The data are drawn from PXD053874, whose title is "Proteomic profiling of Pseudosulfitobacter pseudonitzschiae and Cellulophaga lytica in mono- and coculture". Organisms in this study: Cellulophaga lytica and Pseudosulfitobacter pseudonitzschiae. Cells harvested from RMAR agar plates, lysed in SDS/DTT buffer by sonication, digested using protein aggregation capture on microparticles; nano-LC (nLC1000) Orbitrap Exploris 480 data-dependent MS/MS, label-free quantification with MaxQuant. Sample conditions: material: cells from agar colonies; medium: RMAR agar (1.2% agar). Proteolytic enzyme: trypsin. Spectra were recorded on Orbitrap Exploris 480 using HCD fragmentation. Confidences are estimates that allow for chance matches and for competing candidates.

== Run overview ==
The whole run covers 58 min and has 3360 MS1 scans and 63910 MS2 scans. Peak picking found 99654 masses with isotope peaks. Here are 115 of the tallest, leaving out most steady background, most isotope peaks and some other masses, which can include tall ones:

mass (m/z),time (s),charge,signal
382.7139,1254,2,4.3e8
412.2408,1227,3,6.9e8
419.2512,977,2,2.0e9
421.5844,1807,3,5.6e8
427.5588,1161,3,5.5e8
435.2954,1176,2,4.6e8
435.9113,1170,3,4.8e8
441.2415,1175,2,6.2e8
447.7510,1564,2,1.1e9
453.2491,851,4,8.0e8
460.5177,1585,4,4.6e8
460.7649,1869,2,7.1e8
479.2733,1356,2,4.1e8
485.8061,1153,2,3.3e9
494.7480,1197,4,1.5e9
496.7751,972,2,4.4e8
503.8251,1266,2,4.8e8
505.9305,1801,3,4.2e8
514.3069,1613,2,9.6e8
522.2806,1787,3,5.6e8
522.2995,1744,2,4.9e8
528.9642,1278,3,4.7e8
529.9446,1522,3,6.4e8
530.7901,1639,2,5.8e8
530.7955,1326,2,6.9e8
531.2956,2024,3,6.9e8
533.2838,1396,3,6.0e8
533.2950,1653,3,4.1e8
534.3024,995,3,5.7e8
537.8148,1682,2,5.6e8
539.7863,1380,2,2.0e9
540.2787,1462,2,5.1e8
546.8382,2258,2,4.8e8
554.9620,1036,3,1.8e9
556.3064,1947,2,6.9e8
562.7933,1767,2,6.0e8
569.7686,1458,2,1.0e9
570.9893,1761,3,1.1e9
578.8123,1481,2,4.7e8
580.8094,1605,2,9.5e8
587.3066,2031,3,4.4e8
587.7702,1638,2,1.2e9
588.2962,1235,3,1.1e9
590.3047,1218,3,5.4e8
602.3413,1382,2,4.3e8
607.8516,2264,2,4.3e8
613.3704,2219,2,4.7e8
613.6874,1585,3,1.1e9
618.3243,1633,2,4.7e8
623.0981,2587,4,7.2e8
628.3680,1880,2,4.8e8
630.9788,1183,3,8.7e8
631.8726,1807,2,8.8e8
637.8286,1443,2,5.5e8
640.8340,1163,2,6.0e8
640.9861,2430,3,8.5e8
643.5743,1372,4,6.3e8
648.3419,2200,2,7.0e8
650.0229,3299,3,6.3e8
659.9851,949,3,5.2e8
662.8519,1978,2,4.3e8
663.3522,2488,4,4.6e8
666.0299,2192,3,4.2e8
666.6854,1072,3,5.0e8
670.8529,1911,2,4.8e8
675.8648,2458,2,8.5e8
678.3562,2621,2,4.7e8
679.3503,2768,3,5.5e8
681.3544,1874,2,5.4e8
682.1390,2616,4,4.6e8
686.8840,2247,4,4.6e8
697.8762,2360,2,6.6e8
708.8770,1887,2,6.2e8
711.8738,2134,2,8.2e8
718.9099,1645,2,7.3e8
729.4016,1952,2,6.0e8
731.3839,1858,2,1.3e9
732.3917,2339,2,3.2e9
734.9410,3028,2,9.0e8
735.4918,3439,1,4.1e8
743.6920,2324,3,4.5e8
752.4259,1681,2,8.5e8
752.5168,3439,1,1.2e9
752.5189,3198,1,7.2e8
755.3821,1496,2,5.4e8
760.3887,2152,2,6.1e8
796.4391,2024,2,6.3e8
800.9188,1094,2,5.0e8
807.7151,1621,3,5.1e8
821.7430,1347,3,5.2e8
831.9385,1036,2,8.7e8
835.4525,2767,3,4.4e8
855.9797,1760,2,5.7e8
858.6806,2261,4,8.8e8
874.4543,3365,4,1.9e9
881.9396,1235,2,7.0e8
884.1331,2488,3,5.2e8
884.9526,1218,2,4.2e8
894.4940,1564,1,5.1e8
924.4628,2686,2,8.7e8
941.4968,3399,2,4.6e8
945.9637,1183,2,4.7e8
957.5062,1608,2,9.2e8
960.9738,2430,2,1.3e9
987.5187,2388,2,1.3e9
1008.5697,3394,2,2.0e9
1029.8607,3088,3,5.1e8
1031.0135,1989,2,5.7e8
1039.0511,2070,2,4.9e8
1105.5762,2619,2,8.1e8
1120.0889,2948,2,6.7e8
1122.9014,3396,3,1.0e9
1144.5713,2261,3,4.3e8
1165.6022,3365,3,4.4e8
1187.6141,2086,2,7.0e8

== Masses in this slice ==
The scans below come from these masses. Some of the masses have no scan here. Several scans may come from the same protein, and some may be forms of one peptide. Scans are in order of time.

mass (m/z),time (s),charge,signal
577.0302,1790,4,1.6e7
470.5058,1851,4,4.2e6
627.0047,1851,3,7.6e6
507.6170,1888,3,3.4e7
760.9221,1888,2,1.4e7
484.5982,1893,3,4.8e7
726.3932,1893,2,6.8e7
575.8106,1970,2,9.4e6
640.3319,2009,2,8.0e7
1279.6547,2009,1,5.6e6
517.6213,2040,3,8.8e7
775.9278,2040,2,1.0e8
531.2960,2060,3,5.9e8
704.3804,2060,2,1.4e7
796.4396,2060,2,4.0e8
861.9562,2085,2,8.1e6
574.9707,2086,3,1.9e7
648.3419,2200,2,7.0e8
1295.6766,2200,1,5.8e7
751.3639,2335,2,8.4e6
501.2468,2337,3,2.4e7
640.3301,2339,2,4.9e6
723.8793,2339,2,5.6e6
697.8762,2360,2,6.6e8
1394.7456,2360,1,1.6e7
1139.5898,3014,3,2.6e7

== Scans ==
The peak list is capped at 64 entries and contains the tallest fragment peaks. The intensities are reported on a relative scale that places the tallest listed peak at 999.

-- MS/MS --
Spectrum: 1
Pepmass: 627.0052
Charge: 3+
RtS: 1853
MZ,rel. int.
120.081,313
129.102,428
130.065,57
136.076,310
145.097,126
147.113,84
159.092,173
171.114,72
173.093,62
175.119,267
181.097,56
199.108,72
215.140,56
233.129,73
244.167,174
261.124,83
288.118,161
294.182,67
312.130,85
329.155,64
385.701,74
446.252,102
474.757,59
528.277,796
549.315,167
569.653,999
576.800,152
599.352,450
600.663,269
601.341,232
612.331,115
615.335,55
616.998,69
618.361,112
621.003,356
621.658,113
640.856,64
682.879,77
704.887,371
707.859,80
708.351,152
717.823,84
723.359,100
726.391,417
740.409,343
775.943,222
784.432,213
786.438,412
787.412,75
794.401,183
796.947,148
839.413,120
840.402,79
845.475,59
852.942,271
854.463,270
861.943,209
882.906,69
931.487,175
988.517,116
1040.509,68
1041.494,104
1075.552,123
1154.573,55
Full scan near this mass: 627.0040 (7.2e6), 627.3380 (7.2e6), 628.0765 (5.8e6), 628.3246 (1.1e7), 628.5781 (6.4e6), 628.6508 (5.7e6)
Proposed peptide: GDRVSLVGFGSWSVTRR 99%
From: Histone family protein DNA-binding protein (Celly_3180, F0REI2)
Annotation: 120.081 imm. F; 159.092 imm. W; 175.119 y1; 312.130 b3-NH3; 329.155 b3; 446.252 y7²⁺; 474.757 y8²⁺; 569.653 y15³⁺; 576.800 y10²⁺; 601.341 y5-NH3; 618.361 y5; 621.003 prec-H2O³⁺; 682.879 y12²⁺; 726.391 y13²⁺; 784.432 b8; 786.438 y6-H2O; 787.412 y6-NH3; 845.475 y15-NH3²⁺; 852.942 b16²⁺; 931.487 b9; 988.517 b10; 1075.552 b11

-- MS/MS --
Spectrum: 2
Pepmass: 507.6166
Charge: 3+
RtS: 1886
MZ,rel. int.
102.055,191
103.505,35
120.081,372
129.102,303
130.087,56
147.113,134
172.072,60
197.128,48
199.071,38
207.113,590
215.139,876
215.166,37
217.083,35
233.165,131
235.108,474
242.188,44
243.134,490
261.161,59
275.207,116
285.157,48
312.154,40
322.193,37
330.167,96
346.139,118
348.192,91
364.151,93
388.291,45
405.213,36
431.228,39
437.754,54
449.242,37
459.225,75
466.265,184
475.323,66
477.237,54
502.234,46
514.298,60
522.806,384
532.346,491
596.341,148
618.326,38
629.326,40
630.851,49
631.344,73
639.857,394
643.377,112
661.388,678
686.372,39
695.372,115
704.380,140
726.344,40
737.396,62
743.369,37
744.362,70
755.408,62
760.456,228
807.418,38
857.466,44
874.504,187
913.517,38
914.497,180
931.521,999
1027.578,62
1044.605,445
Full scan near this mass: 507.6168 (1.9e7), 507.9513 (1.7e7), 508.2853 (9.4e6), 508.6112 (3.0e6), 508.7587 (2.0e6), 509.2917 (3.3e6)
Proposed peptide: LESFLGNVEGSLKK 99%
From: Histone family protein DNA-binding protein (Celly_3180, F0REI2)
Annotation: 102.055 imm. E; 120.081 imm. F; 129.102 y1-H2O; 130.087 y1-NH3; 147.113 y1; 172.072 int(GN); 199.071 int(ES-H2O); 207.113 int(SF-CO); 215.139 a2; 217.083 int(ES); 233.165 int(FL-CO); 235.108 int(SF); 242.188 int(LK); 243.134 b2; 261.161 int(FL); 275.207 y2; 285.157 int(LGN); 312.154 b3-H2O; 322.193 y6-H2O²⁺; 330.167 b3; 346.139 int(ESF-H2O); 348.192 int(SFL); 364.151 int(ESF); 388.291 y3; 405.213 int(SFLG); 437.754 y8²⁺; 449.242 a4; 459.225 b4-H2O; 466.265 y9²⁺; 475.323 y4; 477.237 b4; 514.298 y10-NH3²⁺; 522.806 y10²⁺; 532.346 y5; 596.341 y11²⁺; 629.326 b6-H2O; 630.851 y12-H2O²⁺; 631.344 y12-NH3²⁺; 639.857 y12²⁺; 643.377 y6-H2O; 661.388 y6; 695.372 y13-H2O²⁺; 704.380 y13²⁺; 743.369 b7-H2O; 744.362 b7-NH3; 760.456 y7; 857.466 y8-NH3; 874.504 y8; 913.517 y9-H2O; 914.497 y9-NH3; 931.521 y9; 1027.578 y10-NH3; 1044.605 y10

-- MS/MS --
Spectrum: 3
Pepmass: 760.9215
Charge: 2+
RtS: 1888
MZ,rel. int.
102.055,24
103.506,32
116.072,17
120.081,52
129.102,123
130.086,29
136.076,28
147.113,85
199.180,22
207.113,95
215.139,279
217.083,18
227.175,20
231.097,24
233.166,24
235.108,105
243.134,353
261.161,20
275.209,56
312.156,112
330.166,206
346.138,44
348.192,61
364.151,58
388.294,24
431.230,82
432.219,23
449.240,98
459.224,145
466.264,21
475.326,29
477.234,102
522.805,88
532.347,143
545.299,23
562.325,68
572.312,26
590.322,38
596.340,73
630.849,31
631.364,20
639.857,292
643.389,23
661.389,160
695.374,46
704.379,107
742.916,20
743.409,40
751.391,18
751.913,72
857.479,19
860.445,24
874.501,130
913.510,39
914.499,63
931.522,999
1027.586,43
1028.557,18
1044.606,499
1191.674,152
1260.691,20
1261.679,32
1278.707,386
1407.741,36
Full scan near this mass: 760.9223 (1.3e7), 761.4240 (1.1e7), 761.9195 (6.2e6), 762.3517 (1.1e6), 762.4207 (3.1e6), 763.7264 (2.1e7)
Same neutral mass as scan 2, at another charge and at about the same time. The peaks in common include that scan's y8, y9, y9²⁺, y10, y10²⁺, y11²⁺, y12²⁺ and y13²⁺.
Proposed peptide: LESFLGNVEGSLKK 99%
From: Histone family protein DNA-binding protein (Celly_3180, F0REI2)
Annotation: 102.055 imm. E; 120.081 imm. F; 129.102 y1-H2O; 130.086 y1-NH3; 147.113 y1; 207.113 int(SF-CO); 215.139 a2; 217.083 int(ES); 233.166 int(FL-CO); 235.108 int(SF); 243.134 b2; 261.161 int(FL); 275.209 y2; 312.156 b3-H2O; 330.166 b3; 346.138 int(ESF-H2O); 348.192 int(SFL); 364.151 int(ESF); 388.294 y3; 449.240 a4; 459.224 b4-H2O; 466.264 y9²⁺; 475.326 y4; 477.234 b4; 522.805 y10²⁺; 532.347 y5; 562.325 a5; 572.312 b5-H2O; 590.322 b5; 596.340 y11²⁺; 630.849 y12-H2O²⁺; 639.857 y12²⁺; 661.389 y6; 695.374 y13-H2O²⁺; 704.379 y13²⁺; 751.913 prec-H2O²⁺; 857.479 y8-NH3; 860.445 b8; 874.501 y8; 913.510 y9-H2O; 914.499 y9-NH3; 931.522 y9; 1027.586 y10-NH3; 1044.606 y10; 1191.674 y11; 1260.691 y12-H2O; 1261.679 y12-NH3; 1278.707 y12; 1407.741 y13

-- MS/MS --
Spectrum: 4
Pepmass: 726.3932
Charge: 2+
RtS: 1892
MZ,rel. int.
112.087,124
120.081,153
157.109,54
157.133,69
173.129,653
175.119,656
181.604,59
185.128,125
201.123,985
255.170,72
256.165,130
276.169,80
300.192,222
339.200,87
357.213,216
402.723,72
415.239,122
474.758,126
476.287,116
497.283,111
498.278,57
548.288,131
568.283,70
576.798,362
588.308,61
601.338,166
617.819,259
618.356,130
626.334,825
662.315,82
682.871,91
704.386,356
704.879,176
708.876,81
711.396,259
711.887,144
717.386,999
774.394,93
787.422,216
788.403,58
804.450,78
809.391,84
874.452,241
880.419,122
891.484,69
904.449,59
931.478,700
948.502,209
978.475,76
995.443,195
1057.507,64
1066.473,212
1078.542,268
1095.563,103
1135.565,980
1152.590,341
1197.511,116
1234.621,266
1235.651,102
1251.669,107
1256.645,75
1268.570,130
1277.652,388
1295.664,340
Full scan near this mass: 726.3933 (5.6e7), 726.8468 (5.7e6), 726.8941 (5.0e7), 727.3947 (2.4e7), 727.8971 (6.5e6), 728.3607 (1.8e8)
Relative to scan 1, the neutral mass is about 427.22 Da lighter. The peaks in common include scan 1's y1, y8²⁺, y10²⁺ and y12²⁺. Moved by the same mass: scan 1's b8 to 357.213 (b4 here).
Proposed peptide: SLVGFGSWSVTRR 99%
From: Histone family protein DNA-binding protein (Celly_3180, F0REI2)
Annotation: 112.087 imm. R-NH3; 120.081 imm. F; 157.109 y1-H2O; 173.129 a2; 175.119 y1; 201.123 b2; 300.192 b3; 339.200 b4-H2O; 357.213 b4; 402.723 y6²⁺; 415.239 y3-NH3; 474.758 y8²⁺; 548.288 y9²⁺; 568.283 y10-NH3²⁺; 576.798 y10²⁺; 601.338 y5-NH3; 617.819 y11-NH3²⁺; 626.334 y11²⁺; 682.871 y12²⁺; 717.386 prec-H2O²⁺; 787.422 y6-NH3; 804.450 y6; 874.452 y7-NH3; 891.484 y7; 931.478 y8-NH3; 948.502 y8; 1078.542 y9-NH3; 1095.563 y9; 1135.565 y10-NH3; 1152.590 y10; 1234.621 y11-NH3; 1251.669 y11; 1277.652 b12

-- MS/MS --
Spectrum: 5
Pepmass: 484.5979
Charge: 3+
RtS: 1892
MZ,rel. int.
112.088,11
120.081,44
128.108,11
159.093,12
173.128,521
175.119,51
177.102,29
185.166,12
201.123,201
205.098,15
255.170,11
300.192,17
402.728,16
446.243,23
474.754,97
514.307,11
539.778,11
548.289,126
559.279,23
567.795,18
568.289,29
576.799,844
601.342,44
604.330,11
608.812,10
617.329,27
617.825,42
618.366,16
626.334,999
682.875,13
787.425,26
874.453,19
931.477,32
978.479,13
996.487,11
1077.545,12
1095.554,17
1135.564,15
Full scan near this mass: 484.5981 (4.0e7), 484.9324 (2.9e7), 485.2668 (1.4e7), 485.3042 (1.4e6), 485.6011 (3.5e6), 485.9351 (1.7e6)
The same neutral mass as scan 4, at another charge and at about the same time. The peaks in common include scan 4's b3, y1, y6²⁺, y8²⁺, y9²⁺, y10²⁺, y11²⁺ and y12²⁺.
Proposed peptide: SLVGFGSWSVTRR 99%
From: Histone family protein DNA-binding protein (Celly_3180, F0REI2)
Annotation: 112.088 imm. R-NH3; 120.081 imm. F; 159.093 imm. W; 173.128 a2; 175.119 y1; 177.102 int(GF-CO); 201.123 b2; 205.098 int(GF); 300.192 b3; 402.728 y6²⁺; 446.243 y7²⁺; 474.754 y8²⁺; 514.307 y4-NH3; 539.778 y9-NH3²⁺; 548.289 y9²⁺; 567.795 y10-H2O²⁺; 568.289 y10-NH3²⁺; 576.799 y10²⁺; 601.342 y5-NH3; 617.329 y11-H2O²⁺; 617.825 y11-NH3²⁺; 618.366 y5; 626.334 y11²⁺; 682.875 y12²⁺; 787.425 y6-NH3; 874.453 y7-NH3; 931.477 y8-NH3; 1135.564 y10-NH3

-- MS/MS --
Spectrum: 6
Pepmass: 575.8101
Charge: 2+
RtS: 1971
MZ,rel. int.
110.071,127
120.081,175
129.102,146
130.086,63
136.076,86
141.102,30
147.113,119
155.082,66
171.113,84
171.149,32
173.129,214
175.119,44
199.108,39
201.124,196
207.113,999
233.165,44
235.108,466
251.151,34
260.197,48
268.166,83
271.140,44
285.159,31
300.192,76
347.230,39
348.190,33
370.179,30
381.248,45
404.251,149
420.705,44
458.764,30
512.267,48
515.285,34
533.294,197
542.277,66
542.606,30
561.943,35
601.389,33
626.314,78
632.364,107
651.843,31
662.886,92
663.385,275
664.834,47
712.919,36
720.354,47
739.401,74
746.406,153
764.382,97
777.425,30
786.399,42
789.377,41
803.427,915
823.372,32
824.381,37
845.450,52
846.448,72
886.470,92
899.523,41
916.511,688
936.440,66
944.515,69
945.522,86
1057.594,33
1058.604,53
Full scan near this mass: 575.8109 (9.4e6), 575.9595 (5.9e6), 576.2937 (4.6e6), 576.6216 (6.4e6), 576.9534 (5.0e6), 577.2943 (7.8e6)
Proposed peptide: SFLGNVEGSLK 99%
From: Histone family protein DNA-binding protein (Celly_3180, F0REI2)
Annotation: 120.081 imm. F; 129.102 y1-H2O; 130.086 y1-NH3; 147.113 y1; 171.113 int(LG); 173.129 int(SL-CO); 201.124 int(SL); 207.113 a2; 235.108 b2; 260.197 y2; 271.140 int(GNV); 347.230 y3; 348.190 b3; 404.251 y4; 458.764 y9²⁺; 515.285 y5-H2O; 533.294 y5; 632.364 y6; 746.406 y7; 786.399 y8-NH3; 803.427 y8; 916.511 y9

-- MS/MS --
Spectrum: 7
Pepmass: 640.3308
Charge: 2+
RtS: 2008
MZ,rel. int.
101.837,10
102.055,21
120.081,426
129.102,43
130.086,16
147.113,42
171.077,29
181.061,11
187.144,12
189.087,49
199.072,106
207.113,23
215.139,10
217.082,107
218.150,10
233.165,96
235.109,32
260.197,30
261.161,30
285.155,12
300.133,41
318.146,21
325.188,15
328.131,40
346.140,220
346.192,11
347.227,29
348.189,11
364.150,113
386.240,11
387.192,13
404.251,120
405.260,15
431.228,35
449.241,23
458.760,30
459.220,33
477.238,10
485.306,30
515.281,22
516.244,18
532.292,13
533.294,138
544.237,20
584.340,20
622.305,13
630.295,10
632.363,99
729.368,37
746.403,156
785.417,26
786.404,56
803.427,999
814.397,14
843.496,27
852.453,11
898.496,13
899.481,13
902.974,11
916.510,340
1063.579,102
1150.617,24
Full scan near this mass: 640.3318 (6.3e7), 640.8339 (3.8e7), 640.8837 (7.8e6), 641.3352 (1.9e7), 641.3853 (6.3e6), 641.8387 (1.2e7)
Against scan 6, this peptide measures about 129.04 Da heavier. Shared peaks include that scan's y3, y4, y5, y6, y7, y8, y9 and y9²⁺. Shifted by that mass: that scan's b2 to 364.150 (b3 here), b3 to 477.238 (b4 here).
Proposed peptide: ESFLGNVEGSLK 99%
From: Histone family protein DNA-binding protein (Celly_3180, F0REI2)
Annotation: 102.055 a1; 120.081 imm. F; 129.102 y1-H2O; 130.086 y1-NH3; 147.113 y1; 189.087 a2; 199.072 b2-H2O; 207.113 int(SF-CO); 217.082 b2; 233.165 int(FL-CO); 235.109 int(SF); 260.197 y2; 261.161 int(FL); 285.155 int(LGN); 346.140 b3-H2O; 347.227 y3; 348.189 int(SFL); 364.150 b3; 386.240 y4-H2O; 404.251 y4; 449.241 a4; 458.760 y9²⁺; 459.220 b4-H2O; 477.238 b4; 515.281 y5-H2O; 516.244 b5-H2O; 532.292 y10²⁺; 533.294 y5; 630.295 b6-H2O; 632.363 y6; 746.403 y7; 785.417 y8-H2O; 786.404 y8-NH3; 803.427 y8; 898.496 y9-H2O; 899.481 y9-NH3; 916.510 y9; 1063.579 y10; 1150.617 y11

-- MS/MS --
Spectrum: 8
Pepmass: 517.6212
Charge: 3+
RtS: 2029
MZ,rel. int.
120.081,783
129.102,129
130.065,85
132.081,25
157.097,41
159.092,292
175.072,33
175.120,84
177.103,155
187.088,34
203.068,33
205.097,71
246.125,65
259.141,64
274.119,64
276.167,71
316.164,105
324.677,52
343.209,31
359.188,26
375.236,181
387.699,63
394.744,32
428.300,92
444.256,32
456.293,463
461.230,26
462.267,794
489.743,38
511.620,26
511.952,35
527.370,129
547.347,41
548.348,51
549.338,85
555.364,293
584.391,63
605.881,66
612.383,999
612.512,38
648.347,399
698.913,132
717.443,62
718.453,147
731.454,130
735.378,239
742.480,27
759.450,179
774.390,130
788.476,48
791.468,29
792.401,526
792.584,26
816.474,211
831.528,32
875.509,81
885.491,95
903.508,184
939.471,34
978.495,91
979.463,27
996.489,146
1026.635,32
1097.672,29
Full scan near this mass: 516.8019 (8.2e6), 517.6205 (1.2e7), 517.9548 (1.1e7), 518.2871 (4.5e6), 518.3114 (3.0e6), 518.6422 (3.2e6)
Proposed peptide: RVSLVGFGSWSVTR 99%
From: Histone family protein DNA-binding protein (Celly_3180, F0REI2)
Annotation: 120.081 b2-NH3²⁺; 129.102 int(VG-CO); 157.097 int(VG); 159.092 imm. W; 175.120 y1; 177.103 int(GF-CO); 205.097 int(GF); 246.125 int(SW-CO); 259.141 y2-NH3; 274.119 int(SW); 276.167 y2; 316.164 y5-NH3²⁺; 324.677 y5²⁺; 343.209 b3; 359.188 y6-H2O²⁺; 375.236 y3; 387.699 y7-H2O²⁺; 428.300 a4; 444.256 y4-H2O; 456.293 b4; 461.230 y8-H2O²⁺; 462.267 y4; 489.743 y9-H2O²⁺; 511.620 prec-H2O³⁺; 511.952 prec-H2O³⁺ M+1; 527.370 a5; 555.364 b5; 584.391 a6; 612.383 b6; 648.347 y5; 731.454 a7; 735.378 y6; 759.450 b7; 774.390 y7-H2O; 788.476 a8; 792.401 y7; 816.474 b8; 875.509 a9; 885.491 b9-H2O; 903.508 b9; 939.471 y8; 979.463 y9-NH3; 996.489 y9

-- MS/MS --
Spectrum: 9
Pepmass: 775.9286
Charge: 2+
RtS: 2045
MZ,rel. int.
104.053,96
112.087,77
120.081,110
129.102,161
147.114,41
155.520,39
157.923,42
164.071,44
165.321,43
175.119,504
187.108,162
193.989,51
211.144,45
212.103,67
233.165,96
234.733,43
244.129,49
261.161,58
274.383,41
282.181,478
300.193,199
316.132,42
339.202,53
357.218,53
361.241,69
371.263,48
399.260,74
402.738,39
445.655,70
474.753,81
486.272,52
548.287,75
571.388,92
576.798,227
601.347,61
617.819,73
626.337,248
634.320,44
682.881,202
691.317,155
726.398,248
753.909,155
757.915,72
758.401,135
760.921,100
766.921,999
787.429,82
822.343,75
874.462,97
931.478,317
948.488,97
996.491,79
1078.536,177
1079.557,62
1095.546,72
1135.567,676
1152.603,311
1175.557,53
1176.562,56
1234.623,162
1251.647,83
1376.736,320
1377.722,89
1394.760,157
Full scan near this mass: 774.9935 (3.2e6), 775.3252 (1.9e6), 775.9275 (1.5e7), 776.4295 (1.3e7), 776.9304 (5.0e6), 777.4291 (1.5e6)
Relative to scan 5, the neutral mass is about 99.07 Da heavier. Shared peaks include that scan's y1, y8²⁺, y9²⁺, y10²⁺, y11²⁺ and y12²⁺. Shifted by that mass: that scan's b2 to 300.193 (b3 here), b3 to 399.260 (b4 here).
Proposed peptide: VSLVGFGSWSVTRR 99%
From: Histone family protein DNA-binding protein (Celly_3180, F0REI2)
Annotation: 112.087 imm. R-NH3; 120.081 imm. F; 175.119 y1; 187.108 b2; 282.181 b3-H2O; 300.193 b3; 371.263 a4; 399.260 b4; 474.753 y8²⁺; 548.287 y9²⁺; 576.798 y10²⁺; 601.347 y5-NH3; 617.819 y11-NH3²⁺; 626.337 y11²⁺; 682.881 y12²⁺; 726.398 y13²⁺; 766.921 prec-H2O²⁺; 787.429 y6-NH3; 874.462 y7-NH3; 931.478 y8-NH3; 948.488 y8; 1078.536 y9-NH3; 1135.567 y10-NH3; 1152.603 y10; 1234.623 y11-NH3; 1251.647 y11; 1376.736 b13

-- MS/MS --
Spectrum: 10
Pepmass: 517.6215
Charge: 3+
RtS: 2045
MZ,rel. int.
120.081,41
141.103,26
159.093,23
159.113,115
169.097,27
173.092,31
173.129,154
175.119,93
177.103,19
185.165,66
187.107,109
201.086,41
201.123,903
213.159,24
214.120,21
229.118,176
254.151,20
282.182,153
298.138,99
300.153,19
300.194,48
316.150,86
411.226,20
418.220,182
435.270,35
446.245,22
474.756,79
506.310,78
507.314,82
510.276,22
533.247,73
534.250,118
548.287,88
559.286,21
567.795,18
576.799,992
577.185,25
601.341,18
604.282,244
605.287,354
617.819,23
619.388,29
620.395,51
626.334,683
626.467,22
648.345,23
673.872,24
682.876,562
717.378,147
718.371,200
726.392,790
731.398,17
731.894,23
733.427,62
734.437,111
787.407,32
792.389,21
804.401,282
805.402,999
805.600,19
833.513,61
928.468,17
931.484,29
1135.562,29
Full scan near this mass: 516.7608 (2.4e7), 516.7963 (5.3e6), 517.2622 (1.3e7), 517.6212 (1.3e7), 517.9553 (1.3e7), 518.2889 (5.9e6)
Same neutral mass as scan 9, at another charge and at about the same time. Recurring here: that scan's b3, y1, y8²⁺, y9²⁺, y10²⁺, y11²⁺, y12²⁺ and y13²⁺.
Proposed peptide: VSLVGFGSWSVTRR 99%
From: Histone family protein DNA-binding protein (Celly_3180, F0REI2)
Annotation: 120.081 imm. F; 159.093 imm. W; 159.113 a2; 169.097 b2-H2O; 173.129 int(SL-CO); 175.119 y1; 185.165 int(LV-CO); 187.107 b2; 201.123 int(SL); 213.159 int(LV); 282.182 b3-H2O; 300.194 b3; 446.245 y7²⁺; 474.756 y8²⁺; 548.287 y9²⁺; 567.795 y10-H2O²⁺; 576.799 y10²⁺; 601.341 y5-NH3; 617.819 y11-NH3²⁺; 626.334 y11²⁺; 673.872 y12-H2O²⁺; 682.876 y12²⁺; 726.392 y13²⁺; 1135.562 y10-NH3

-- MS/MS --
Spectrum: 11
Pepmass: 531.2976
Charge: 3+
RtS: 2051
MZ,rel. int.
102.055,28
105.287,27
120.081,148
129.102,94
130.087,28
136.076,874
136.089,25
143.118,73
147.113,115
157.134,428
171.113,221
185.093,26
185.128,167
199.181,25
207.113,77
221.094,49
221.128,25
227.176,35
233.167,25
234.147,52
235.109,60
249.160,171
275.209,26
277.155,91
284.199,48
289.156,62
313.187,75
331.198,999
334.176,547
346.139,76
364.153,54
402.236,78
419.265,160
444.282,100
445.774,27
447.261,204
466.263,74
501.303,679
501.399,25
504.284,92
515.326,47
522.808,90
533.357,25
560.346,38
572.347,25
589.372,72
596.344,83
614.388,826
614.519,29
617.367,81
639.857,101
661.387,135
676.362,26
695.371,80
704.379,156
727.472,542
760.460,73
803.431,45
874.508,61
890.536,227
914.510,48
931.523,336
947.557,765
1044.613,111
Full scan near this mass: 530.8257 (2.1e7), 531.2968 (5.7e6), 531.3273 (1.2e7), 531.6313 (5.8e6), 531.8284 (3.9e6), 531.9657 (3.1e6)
Against scan 3, this peptide measures about 71.04 Da heavier. Recurring here: scan 3's y8, y9, y9²⁺, y10, y10²⁺, y11²⁺, y12²⁺ and y13²⁺.
Proposed peptide: ALESFLGNVEGSLKK 99%
From: Histone family protein DNA-binding protein (Celly_3180, F0REI2)
Annotation: 102.055 imm. E; 120.081 imm. F; 129.102 y1-H2O; 130.087 y1-NH3; 147.113 y1; 157.134 a2; 185.128 b2; 275.209 y2; 331.198 y6²⁺; 346.139 int(ESF-H2O); 364.153 int(ESF); 466.263 y9²⁺; 515.326 y5-NH3; 522.808 y10²⁺; 596.344 y11²⁺; 639.857 y12²⁺; 661.387 y6; 695.371 y13-H2O²⁺; 704.379 y13²⁺; 760.460 y7; 874.508 y8; 914.510 y9-NH3; 931.523 y9; 1044.613 y10
Likely also present: IGYLLGLPSK, 2+, precursor 530.83. Ions: 171.113 b2; 234.147 y2; 334.176 b3; 444.282 y4; 447.261 b4; 501.303 y5; 560.346 b5; 614.388 y6; 617.367 b6; 727.472 y7; 890.536 y8; 947.557 y9

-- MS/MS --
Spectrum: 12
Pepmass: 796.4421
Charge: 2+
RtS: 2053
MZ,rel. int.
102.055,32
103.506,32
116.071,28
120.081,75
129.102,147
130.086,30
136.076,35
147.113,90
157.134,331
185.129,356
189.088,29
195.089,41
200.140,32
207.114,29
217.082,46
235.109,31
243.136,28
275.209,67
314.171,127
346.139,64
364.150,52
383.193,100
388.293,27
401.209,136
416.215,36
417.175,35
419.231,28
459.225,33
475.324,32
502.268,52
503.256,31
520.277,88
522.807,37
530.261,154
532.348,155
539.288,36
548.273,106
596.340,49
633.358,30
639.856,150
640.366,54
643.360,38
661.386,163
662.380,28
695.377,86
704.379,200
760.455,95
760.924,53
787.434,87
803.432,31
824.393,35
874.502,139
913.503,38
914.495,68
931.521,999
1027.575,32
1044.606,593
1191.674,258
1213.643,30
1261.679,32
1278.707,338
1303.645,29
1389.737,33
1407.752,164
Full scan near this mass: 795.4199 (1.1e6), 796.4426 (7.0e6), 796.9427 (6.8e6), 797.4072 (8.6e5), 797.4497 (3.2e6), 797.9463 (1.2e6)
The same neutral mass as scan 11, in a different charge state and at about the same time. Shared peaks include that scan's y7, y8, y9, y10, y10²⁺, y11²⁺, y12²⁺ and y13²⁺.
Proposed peptide: ALESFLGNVEGSLKK 99%
From: Histone family protein DNA-binding protein (Celly_3180, F0REI2)
Annotation: 102.055 imm. E; 120.081 imm. F; 129.102 y1-H2O; 130.086 y1-NH3; 147.113 y1; 157.134 a2; 185.129 b2; 189.088 int(ES-CO); 207.114 int(SF-CO); 217.082 int(ES); 235.109 int(SF); 243.136 int(LE); 275.209 y2; 314.171 b3; 346.139 int(ESF-H2O); 364.150 int(ESF); 383.193 b4-H2O; 388.293 y3; 475.324 y4; 520.277 a5; 522.807 y10²⁺; 530.261 b5-H2O; 532.348 y5; 548.273 b5; 596.340 y11²⁺; 639.856 y12²⁺; 661.386 y6; 695.377 y13-H2O²⁺; 704.379 y13²⁺; 760.455 y7; 760.924 y14²⁺; 787.434 prec-H2O²⁺; 874.502 y8; 913.503 y9-H2O; 914.495 y9-NH3; 931.521 y9; 1027.575 y10-NH3; 1044.606 y10; 1191.674 y11; 1261.679 y12-NH3; 1278.707 y12; 1389.737 y13-H2O; 1407.752 y13

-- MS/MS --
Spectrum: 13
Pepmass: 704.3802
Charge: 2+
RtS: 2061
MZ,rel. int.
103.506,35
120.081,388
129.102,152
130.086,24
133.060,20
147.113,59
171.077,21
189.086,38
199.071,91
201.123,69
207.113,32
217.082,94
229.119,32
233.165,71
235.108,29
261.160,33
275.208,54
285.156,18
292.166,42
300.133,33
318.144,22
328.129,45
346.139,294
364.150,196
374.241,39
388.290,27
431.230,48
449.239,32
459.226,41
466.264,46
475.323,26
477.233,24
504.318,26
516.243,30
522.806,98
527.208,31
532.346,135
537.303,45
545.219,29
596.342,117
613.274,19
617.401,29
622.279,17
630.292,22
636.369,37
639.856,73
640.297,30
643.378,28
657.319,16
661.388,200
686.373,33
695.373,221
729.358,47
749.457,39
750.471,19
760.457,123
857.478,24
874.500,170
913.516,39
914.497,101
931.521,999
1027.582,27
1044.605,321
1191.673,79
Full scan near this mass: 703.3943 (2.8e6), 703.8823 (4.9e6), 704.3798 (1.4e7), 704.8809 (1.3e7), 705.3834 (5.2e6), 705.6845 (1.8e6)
Compared with scan 2, this peptide measures about 113.08 Da lighter. Recurring here: scan 2's y7, y8, y9, y9²⁺, y10, y10²⁺, y11²⁺ and y12²⁺. Moved by the same mass: that scan's b3 to 217.082 (b2 here), b4 to 364.150 (b3 here).
Proposed peptide: ESFLGNVEGSLKK 99%
From: Histone family protein DNA-binding protein (Celly_3180, F0REI2)
Annotation: 120.081 imm. F; 129.102 y1-H2O; 130.086 y1-NH3; 147.113 y1; 189.086 a2; 199.071 b2-H2O; 201.123 int(SL); 207.113 int(SF-CO); 217.082 b2; 229.119 int(VE); 233.165 int(FL-CO); 235.108 int(SF); 261.160 int(FL); 275.208 y2; 285.156 int(LGN); 346.139 b3-H2O; 364.150 b3; 388.290 y3; 449.239 a4; 459.226 b4-H2O; 466.264 y9²⁺; 475.323 y4; 477.233 b4; 516.243 b5-H2O; 522.806 y10²⁺; 532.346 y5; 596.342 y11²⁺; 630.292 b6-H2O; 639.856 y12²⁺; 643.378 y6-H2O; 661.388 y6; 695.373 prec-H2O²⁺; 729.358 b7-H2O; 760.457 y7; 857.478 y8-NH3; 874.500 y8; 913.516 y9-H2O; 914.497 y9-NH3; 931.521 y9; 1027.582 y10-NH3; 1044.605 y10; 1191.673 y11

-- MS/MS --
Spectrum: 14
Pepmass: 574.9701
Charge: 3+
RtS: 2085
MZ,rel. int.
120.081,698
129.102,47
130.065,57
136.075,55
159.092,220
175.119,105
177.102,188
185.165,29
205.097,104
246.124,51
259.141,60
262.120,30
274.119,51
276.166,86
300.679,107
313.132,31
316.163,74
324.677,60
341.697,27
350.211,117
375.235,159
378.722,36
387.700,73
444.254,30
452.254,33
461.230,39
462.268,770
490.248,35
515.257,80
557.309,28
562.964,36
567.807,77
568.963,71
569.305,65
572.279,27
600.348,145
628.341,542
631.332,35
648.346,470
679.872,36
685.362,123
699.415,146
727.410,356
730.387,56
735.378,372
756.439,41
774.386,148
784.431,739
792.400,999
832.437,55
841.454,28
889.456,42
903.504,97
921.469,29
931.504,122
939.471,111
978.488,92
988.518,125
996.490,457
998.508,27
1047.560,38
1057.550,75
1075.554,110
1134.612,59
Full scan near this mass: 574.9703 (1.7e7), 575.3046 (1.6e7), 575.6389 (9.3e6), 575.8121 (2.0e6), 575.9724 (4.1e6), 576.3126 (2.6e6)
Relative to scan 1, the neutral mass is about 156.11 Da lighter. The peaks in common include that scan's b8, b9, b10, b11 and y1. Moved by the same mass: that scan's y5 to 462.268 (y4 here).
Proposed peptide: GDRVSLVGFGSWSVTR 99%
From: Histone family protein DNA-binding protein (Celly_3180, F0REI2)
Annotation: 120.081 imm. F; 159.092 imm. W; 175.119 y1; 177.102 int(GF-CO); 205.097 int(GF); 246.124 int(SW-CO); 259.141 y2-NH3; 262.120 int(GFG); 274.119 int(SW); 276.166 y2; 316.163 y5-NH3²⁺; 324.677 y5²⁺; 375.235 y3; 387.700 y7-H2O²⁺; 444.254 y4-H2O; 461.230 y8-H2O²⁺; 462.268 y4; 515.257 b5; 568.963 prec-H2O³⁺; 600.348 a6; 628.341 b6; 648.346 y5; 699.415 a7; 727.410 b7; 735.378 y6; 756.439 a8; 774.386 y7-H2O; 784.431 b8; 792.400 y7; 903.504 a9; 931.504 b9; 939.471 y8; 978.488 y9-H2O; 988.518 b10; 996.490 y9; 1047.560 a11; 1057.550 b11-H2O; 1075.554 b11

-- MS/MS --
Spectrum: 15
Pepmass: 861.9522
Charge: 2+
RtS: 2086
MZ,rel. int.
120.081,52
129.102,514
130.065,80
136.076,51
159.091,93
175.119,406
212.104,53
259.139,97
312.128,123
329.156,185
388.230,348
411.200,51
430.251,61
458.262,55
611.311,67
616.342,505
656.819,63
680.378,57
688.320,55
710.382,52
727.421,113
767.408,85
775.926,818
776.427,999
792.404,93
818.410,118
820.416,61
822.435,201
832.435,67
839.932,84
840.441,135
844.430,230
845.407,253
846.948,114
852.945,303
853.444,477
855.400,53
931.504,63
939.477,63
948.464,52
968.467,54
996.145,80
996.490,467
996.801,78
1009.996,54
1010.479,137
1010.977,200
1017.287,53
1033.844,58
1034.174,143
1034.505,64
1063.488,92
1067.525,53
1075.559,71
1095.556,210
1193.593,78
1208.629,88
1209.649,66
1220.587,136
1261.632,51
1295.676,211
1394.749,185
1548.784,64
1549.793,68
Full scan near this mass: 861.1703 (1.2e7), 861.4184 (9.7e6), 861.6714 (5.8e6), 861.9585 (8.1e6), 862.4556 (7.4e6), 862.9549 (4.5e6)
The same neutral mass as scan 14, in a different charge state and at about the same time. The peaks in common include that scan's b7, b9, b11, y1, y7, y8 and y9.
Proposed peptide: GDRVSLVGFGSWSVTR 99%
From: Histone family protein DNA-binding protein (Celly_3180, F0REI2)
Annotation: 120.081 imm. F; 159.091 imm. W; 175.119 y1; 259.139 y2-NH3; 312.128 b3-NH3; 329.156 b3; 411.200 b4-NH3; 611.311 b6-NH3; 710.382 b7-NH3; 727.421 b7; 767.408 b8-NH3; 775.926 y14²⁺; 776.427 y14²⁺ M+1; 792.404 y7; 852.945 prec-H2O²⁺; 853.444 prec-NH3²⁺; 931.504 b9; 939.477 y8; 996.490 y9; 1075.559 b11; 1095.556 y10; 1208.629 y11; 1261.632 b12; 1295.676 y12; 1394.749 y13; 1548.784 b15; 1549.793 b15 M+1

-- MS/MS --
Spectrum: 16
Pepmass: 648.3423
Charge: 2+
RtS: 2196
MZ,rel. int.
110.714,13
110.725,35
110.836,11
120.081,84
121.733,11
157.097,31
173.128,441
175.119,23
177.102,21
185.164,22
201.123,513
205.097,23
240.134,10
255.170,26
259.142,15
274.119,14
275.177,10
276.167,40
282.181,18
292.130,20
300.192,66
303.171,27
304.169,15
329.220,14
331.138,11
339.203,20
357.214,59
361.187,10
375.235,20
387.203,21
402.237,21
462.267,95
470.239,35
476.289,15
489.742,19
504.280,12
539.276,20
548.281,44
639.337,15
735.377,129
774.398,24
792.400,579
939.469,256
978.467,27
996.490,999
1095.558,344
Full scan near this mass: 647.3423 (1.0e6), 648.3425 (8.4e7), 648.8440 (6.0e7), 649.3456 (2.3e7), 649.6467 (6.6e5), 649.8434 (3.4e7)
Compared with scan 4, this peptide measures about 156.10 Da lighter. Shared peaks include scan 4's b2, b3, b4 and y1. Moved by the same mass, divided by the ion's charge: that scan's y7 to 735.377 (y6 here), y8 to 792.400 (y7 here), y9 to 939.469 (y8 here), y9²⁺ to 470.239 (y8²⁺ here), y10 to 996.490 (y9 here).
Proposed peptide: SLVGFGSWSVTR 99%
From: Histone family protein DNA-binding protein (Celly_3180, F0REI2)
Annotation: 120.081 imm. F; 157.097 int(VG); 173.128 a2; 175.119 y1; 177.102 int(GF-CO); 201.123 b2; 205.097 int(GF); 259.142 y2-NH3; 274.119 int(SW); 276.167 y2; 282.181 b3-H2O; 292.130 int(FGS); 300.192 b3; 329.220 a4; 331.138 int(GSW); 339.203 b4-H2O; 357.214 b4; 361.187 int(VGFG); 375.235 y3; 462.267 y4; 470.239 y8²⁺; 476.289 a5; 489.742 y9-H2O²⁺; 504.280 b5; 539.276 y10-H2O²⁺; 548.281 y10²⁺; 639.337 prec-H2O²⁺; 735.377 y6; 792.400 y7; 939.469 y8; 996.490 y9; 1095.558 y10

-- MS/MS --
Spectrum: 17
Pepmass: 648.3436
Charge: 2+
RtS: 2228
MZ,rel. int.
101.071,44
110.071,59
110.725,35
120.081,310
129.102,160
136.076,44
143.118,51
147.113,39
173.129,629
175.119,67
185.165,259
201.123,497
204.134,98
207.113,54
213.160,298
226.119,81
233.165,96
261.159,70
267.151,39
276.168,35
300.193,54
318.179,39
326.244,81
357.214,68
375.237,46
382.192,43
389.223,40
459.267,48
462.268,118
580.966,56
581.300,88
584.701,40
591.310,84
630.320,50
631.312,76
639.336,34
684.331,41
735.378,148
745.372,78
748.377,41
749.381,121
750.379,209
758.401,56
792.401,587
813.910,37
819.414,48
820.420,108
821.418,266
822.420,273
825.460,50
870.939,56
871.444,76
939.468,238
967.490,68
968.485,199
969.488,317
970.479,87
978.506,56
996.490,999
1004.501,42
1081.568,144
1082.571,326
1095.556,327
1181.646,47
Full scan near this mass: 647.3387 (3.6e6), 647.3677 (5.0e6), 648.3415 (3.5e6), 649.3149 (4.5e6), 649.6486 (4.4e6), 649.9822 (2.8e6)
The same precursor as scan 16. Recurring here: that scan's y2, y3, y4, y6, y7, y8, y9 and y10.
Proposed peptide: SLVGFGSWSVTR 99%
From: Histone family protein DNA-binding protein (Celly_3180, F0REI2)
Annotation: 120.081 imm. F; 173.129 a2; 175.119 y1; 185.165 int(LV-CO); 201.123 b2; 213.160 int(LV); 276.168 y2; 300.193 b3; 357.214 b4; 375.237 y3; 462.268 y4; 630.320 b7-H2O; 639.336 prec-H2O²⁺; 735.378 y6; 792.401 y7; 939.468 y8; 996.490 y9; 1095.556 y10

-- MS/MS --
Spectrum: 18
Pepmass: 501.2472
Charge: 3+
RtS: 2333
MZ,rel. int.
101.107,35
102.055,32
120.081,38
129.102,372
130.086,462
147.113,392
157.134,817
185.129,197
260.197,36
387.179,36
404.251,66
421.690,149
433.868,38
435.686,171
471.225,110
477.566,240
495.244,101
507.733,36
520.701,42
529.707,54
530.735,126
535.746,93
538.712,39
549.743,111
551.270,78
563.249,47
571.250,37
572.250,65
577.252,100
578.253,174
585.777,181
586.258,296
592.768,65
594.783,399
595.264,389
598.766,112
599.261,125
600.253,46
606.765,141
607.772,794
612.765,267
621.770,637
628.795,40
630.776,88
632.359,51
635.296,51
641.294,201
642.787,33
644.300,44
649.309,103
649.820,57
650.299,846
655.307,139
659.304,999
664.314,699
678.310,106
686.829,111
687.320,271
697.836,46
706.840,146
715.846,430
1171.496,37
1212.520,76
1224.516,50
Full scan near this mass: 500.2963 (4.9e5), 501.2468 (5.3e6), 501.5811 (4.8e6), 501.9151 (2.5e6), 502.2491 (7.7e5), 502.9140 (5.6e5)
Relative to scan 12, this peptide measures about 90.15 Da lighter. The peaks in common include scan 12's b2 and y1. Moved by the same mass, divided by the ion's charge: scan 12's y11²⁺ to 551.270 (y10²⁺ here), y12²⁺ to 594.783 (y11²⁺ here), y13²⁺ to 659.304 (y12²⁺ here), y14²⁺ to 715.846 (y13²⁺ here).
Proposed peptide: ALESFLGNVEGSLK with a calcium ion in place of two protons (+37.947 Da) (unlocalised) 90%
From: Histone family protein DNA-binding protein (Celly_3180, F0REI2)
Annotation: 101.107 imm. K; 102.055 imm. E; 120.081 imm. F; 129.102 y1-H2O; 130.086 y1-NH3; 147.113 y1; 157.134 a2; 185.129 b2; 260.197 y2; 404.251 y4; 477.566 y13³⁺; 495.244 prec-H2O³⁺; 551.270 y10²⁺; 585.777 y11-H2O²⁺; 594.783 y11²⁺; 650.299 y12-H2O²⁺; 659.304 y12²⁺; 706.840 y13-H2O²⁺; 715.846 y13²⁺; 1224.516 b12-H2O

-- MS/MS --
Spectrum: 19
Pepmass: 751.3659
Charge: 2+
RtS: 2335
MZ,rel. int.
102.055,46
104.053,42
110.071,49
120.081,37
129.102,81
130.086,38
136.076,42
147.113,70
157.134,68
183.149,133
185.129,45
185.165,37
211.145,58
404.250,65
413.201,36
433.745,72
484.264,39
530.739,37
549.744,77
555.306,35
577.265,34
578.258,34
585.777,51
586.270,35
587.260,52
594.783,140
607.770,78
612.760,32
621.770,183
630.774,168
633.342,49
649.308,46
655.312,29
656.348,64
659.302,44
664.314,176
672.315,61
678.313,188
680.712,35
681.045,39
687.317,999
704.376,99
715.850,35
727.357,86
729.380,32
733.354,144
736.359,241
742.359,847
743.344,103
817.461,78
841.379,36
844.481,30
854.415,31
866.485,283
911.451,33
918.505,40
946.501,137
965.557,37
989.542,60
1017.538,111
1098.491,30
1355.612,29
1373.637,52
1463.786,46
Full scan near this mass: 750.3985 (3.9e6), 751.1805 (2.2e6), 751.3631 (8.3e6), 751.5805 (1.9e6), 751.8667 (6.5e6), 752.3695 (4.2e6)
Proposed peptide: ALESFLGNVEGSLK plus a calcium ion in place of two protons (+37.947 Da), site not determined 40%; something unlisted 60%
From: Histone family protein DNA-binding protein (Celly_3180, F0REI2), if the peptide is right
Annotation: 102.055 imm. E; 120.081 imm. F; 129.102 y1-H2O; 130.086 y1-NH3; 147.113 y1; 157.134 a2; 185.129 b2; 404.250 y4; 585.777 y11-H2O²⁺; 586.270 y11-NH3²⁺; 594.783 y11²⁺; 659.302 y12²⁺; 715.850 y13²⁺; 742.359 prec-H2O²⁺; 841.379 y8; 1098.491 b10; 1355.612 b13

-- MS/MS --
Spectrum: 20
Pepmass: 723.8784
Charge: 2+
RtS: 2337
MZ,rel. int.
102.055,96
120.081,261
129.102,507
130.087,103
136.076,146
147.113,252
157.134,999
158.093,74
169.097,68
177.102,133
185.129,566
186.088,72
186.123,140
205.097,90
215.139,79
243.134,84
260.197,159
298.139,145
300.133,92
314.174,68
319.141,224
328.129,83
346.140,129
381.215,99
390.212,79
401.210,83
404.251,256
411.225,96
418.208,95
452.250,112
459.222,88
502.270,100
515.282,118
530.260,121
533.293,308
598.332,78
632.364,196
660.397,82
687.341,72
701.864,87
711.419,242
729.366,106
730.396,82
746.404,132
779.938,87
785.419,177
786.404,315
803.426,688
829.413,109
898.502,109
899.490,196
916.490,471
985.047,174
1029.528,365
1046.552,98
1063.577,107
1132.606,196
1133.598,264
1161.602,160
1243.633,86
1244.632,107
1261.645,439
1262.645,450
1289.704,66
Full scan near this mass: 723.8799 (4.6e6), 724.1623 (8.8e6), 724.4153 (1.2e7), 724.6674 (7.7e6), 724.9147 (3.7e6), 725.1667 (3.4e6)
Proposed peptide: unassigned

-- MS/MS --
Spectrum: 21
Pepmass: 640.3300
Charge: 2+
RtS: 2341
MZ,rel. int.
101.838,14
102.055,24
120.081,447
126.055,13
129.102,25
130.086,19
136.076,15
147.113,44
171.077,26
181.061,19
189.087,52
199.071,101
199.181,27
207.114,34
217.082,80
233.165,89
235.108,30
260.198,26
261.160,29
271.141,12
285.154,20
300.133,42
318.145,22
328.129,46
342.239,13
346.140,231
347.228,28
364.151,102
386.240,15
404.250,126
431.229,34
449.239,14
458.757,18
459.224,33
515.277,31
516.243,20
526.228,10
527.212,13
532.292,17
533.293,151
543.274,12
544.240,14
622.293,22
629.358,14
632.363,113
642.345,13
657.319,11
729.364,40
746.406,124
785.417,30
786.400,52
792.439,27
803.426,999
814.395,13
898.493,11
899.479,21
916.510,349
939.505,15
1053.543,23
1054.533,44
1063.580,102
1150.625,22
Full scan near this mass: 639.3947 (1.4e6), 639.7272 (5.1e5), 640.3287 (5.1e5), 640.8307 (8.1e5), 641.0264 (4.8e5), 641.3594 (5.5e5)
Same precursor as scan 7, but 6 min later. Recurring here: that scan's y5, y6, y7, y8, y9, y9²⁺, y10 and y10²⁺.
Proposed peptide: ESFLGNVEGSLK 99%
From: Histone family protein DNA-binding protein (Celly_3180, F0REI2)
Annotation: 102.055 a1; 120.081 imm. F; 129.102 y1-H2O; 130.086 y1-NH3; 147.113 y1; 189.087 a2; 199.071 b2-H2O; 207.114 int(SF-CO); 217.082 b2; 233.165 int(FL-CO); 235.108 int(SF); 260.198 y2; 261.160 int(FL); 271.141 int(GNV); 285.154 int(LGN); 346.140 b3-H2O; 347.228 y3; 364.151 b3; 386.240 y4-H2O; 404.250 y4; 458.757 y9²⁺; 459.224 b4-H2O; 515.277 y5-H2O; 516.243 b5-H2O; 532.292 y10²⁺; 533.293 y5; 632.363 y6; 729.364 b7-H2O; 746.406 y7; 785.417 y8-H2O; 786.400 y8-NH3; 803.426 y8; 898.493 y9-H2O; 899.479 y9-NH3; 916.510 y9; 1063.580 y10

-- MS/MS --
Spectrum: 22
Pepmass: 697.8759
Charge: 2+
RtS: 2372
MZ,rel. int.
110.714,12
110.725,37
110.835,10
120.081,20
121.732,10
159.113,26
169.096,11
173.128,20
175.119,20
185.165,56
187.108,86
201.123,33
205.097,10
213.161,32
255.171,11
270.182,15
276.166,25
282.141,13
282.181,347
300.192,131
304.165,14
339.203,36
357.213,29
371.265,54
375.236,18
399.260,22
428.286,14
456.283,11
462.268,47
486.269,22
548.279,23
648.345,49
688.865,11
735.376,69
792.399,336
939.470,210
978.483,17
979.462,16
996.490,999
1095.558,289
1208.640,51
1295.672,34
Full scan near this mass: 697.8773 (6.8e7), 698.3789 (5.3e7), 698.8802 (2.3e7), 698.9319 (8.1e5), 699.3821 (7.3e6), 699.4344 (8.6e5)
Against scan 17, this peptide measures about 99.06 Da heavier. The peaks in common include that scan's y2, y3, y4, y6, y7, y8, y9 and y10. Shifted by that mass: scan 17's b2 to 300.192 (b3 here), b3 to 399.260 (b4 here), b4 to 456.283 (b5 here).
Proposed peptide: VSLVGFGSWSVTR 99%
From: Histone family protein DNA-binding protein (Celly_3180, F0REI2)
Annotation: 120.081 imm. F; 159.113 a2; 169.096 b2-H2O; 173.128 int(SL-CO); 175.119 y1; 185.165 int(LV-CO); 187.108 b2; 201.123 int(SL); 205.097 int(GF); 213.161 int(LV); 270.182 int(LVG); 276.166 y2; 282.181 b3-H2O; 300.192 b3; 304.165 int(VGF); 357.213 int(SLVG); 371.265 a4; 375.236 y3; 399.260 b4; 428.286 a5; 456.283 b5; 462.268 y4; 548.279 y10²⁺; 648.345 y5; 688.865 prec-H2O²⁺; 735.376 y6; 792.399 y7; 939.470 y8; 978.483 y9-H2O; 979.462 y9-NH3; 996.490 y9; 1095.558 y10; 1208.640 y11; 1295.672 y12

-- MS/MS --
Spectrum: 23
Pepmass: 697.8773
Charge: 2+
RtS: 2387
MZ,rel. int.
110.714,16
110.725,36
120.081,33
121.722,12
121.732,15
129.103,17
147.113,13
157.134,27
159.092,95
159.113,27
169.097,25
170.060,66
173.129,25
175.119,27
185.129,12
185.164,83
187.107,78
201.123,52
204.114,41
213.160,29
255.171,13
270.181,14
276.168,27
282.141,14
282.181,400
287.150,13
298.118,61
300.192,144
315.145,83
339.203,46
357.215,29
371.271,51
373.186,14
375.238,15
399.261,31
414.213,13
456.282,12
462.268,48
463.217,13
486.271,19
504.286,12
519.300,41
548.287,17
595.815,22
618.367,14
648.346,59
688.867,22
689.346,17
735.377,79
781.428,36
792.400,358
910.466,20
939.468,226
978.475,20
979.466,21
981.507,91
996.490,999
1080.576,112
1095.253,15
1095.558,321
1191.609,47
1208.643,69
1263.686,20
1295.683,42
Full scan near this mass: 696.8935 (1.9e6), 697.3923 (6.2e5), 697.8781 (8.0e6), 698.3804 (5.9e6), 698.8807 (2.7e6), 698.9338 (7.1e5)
The same precursor as scan 22 and at about the same time. Shared peaks include scan 22's y6, y7, y8, y9, y10, y10²⁺, y11 and y12.
Proposed peptide: VSLVGFGSWSVTR 99%
From: Histone family protein DNA-binding protein (Celly_3180, F0REI2)
Annotation: 120.081 imm. F; 159.092 imm. W; 159.113 a2; 169.097 b2-H2O; 173.129 int(SL-CO); 175.119 y1; 185.164 int(LV-CO); 187.107 b2; 201.123 int(SL); 213.160 int(LV); 270.181 int(LVG); 276.168 y2; 282.181 b3-H2O; 300.192 b3; 357.215 int(SLVG); 373.186 int(WSV); 375.238 y3; 399.261 b4; 456.282 b5; 462.268 y4; 548.287 y10²⁺; 595.815 y11-H2O²⁺; 648.346 y5; 688.867 prec-H2O²⁺; 735.377 y6; 792.400 y7; 939.468 y8; 978.475 y9-H2O; 979.466 y9-NH3; 996.490 y9; 1095.558 y10; 1191.609 y11-NH3; 1208.643 y11; 1295.683 y12

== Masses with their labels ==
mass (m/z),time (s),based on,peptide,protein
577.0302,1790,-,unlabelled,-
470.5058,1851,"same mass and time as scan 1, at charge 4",GDRVSLVGFGSWSVTRR,Histone family protein DNA-binding protein (F0REI2)
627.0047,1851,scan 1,GDRVSLVGFGSWSVTRR,Histone family protein DNA-binding protein (F0REI2)
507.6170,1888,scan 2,LESFLGNVEGSLKK,Histone family protein DNA-binding protein (F0REI2)
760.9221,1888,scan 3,LESFLGNVEGSLKK,Histone family protein DNA-binding protein (F0REI2)
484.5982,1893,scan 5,SLVGFGSWSVTRR,Histone family protein DNA-binding protein (F0REI2)
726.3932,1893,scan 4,SLVGFGSWSVTRR,Histone family protein DNA-binding protein (F0REI2)
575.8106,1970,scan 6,SFLGNVEGSLK,Histone family protein DNA-binding protein (F0REI2)
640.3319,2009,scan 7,ESFLGNVEGSLK,Histone family protein DNA-binding protein (F0REI2)
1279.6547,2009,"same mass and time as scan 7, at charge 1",ESFLGNVEGSLK,Histone family protein DNA-binding protein (F0REI2)
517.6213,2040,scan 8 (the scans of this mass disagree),RVSLVGFGSWSVTR,Histone family protein DNA-binding protein (F0REI2)
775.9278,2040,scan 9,VSLVGFGSWSVTRR,Histone family protein DNA-binding protein (F0REI2)
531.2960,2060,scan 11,ALESFLGNVEGSLKK,Histone family protein DNA-binding protein (F0REI2)
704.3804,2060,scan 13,ESFLGNVEGSLKK,Histone family protein DNA-binding protein (F0REI2)
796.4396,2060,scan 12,ALESFLGNVEGSLKK,Histone family protein DNA-binding protein (F0REI2)
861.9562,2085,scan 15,GDRVSLVGFGSWSVTR,Histone family protein DNA-binding protein (F0REI2)
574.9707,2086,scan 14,GDRVSLVGFGSWSVTR,Histone family protein DNA-binding protein (F0REI2)
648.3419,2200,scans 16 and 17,SLVGFGSWSVTR,Histone family protein DNA-binding protein (F0REI2)
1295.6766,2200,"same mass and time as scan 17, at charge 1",SLVGFGSWSVTR,Histone family protein DNA-binding protein (F0REI2)
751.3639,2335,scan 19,ALESFLGNVEGSLK with a calcium ion in place of two protons (+37.947 Da); the site is not settled (only a guess),"Histone family protein DNA-binding protein (F0REI2), if the peptide is right"
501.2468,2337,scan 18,ALESFLGNVEGSLK + a calcium ion in place of two protons (+37.947 Da) (site open),Histone family protein DNA-binding protein (F0REI2)
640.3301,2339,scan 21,ESFLGNVEGSLK,Histone family protein DNA-binding protein (F0REI2)
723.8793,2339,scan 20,unlabelled,-
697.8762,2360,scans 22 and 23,VSLVGFGSWSVTR,Histone family protein DNA-binding protein (F0REI2)
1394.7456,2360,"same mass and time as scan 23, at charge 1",VSLVGFGSWSVTR,Histone family protein DNA-binding protein (F0REI2)
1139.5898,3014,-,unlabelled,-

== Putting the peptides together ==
- Scans 1, 2, 3, 4, 5, 6, 7, 8, 9, 10, 11, 12, 13, 14, 15, 16, 17, 18, 21, 22 and 23: 13 peptides of Histone family protein DNA-binding protein (Celly_3180, F0REI2). These scans cover residues 24-55 of its 90 residues. Scan 19 may belong here too.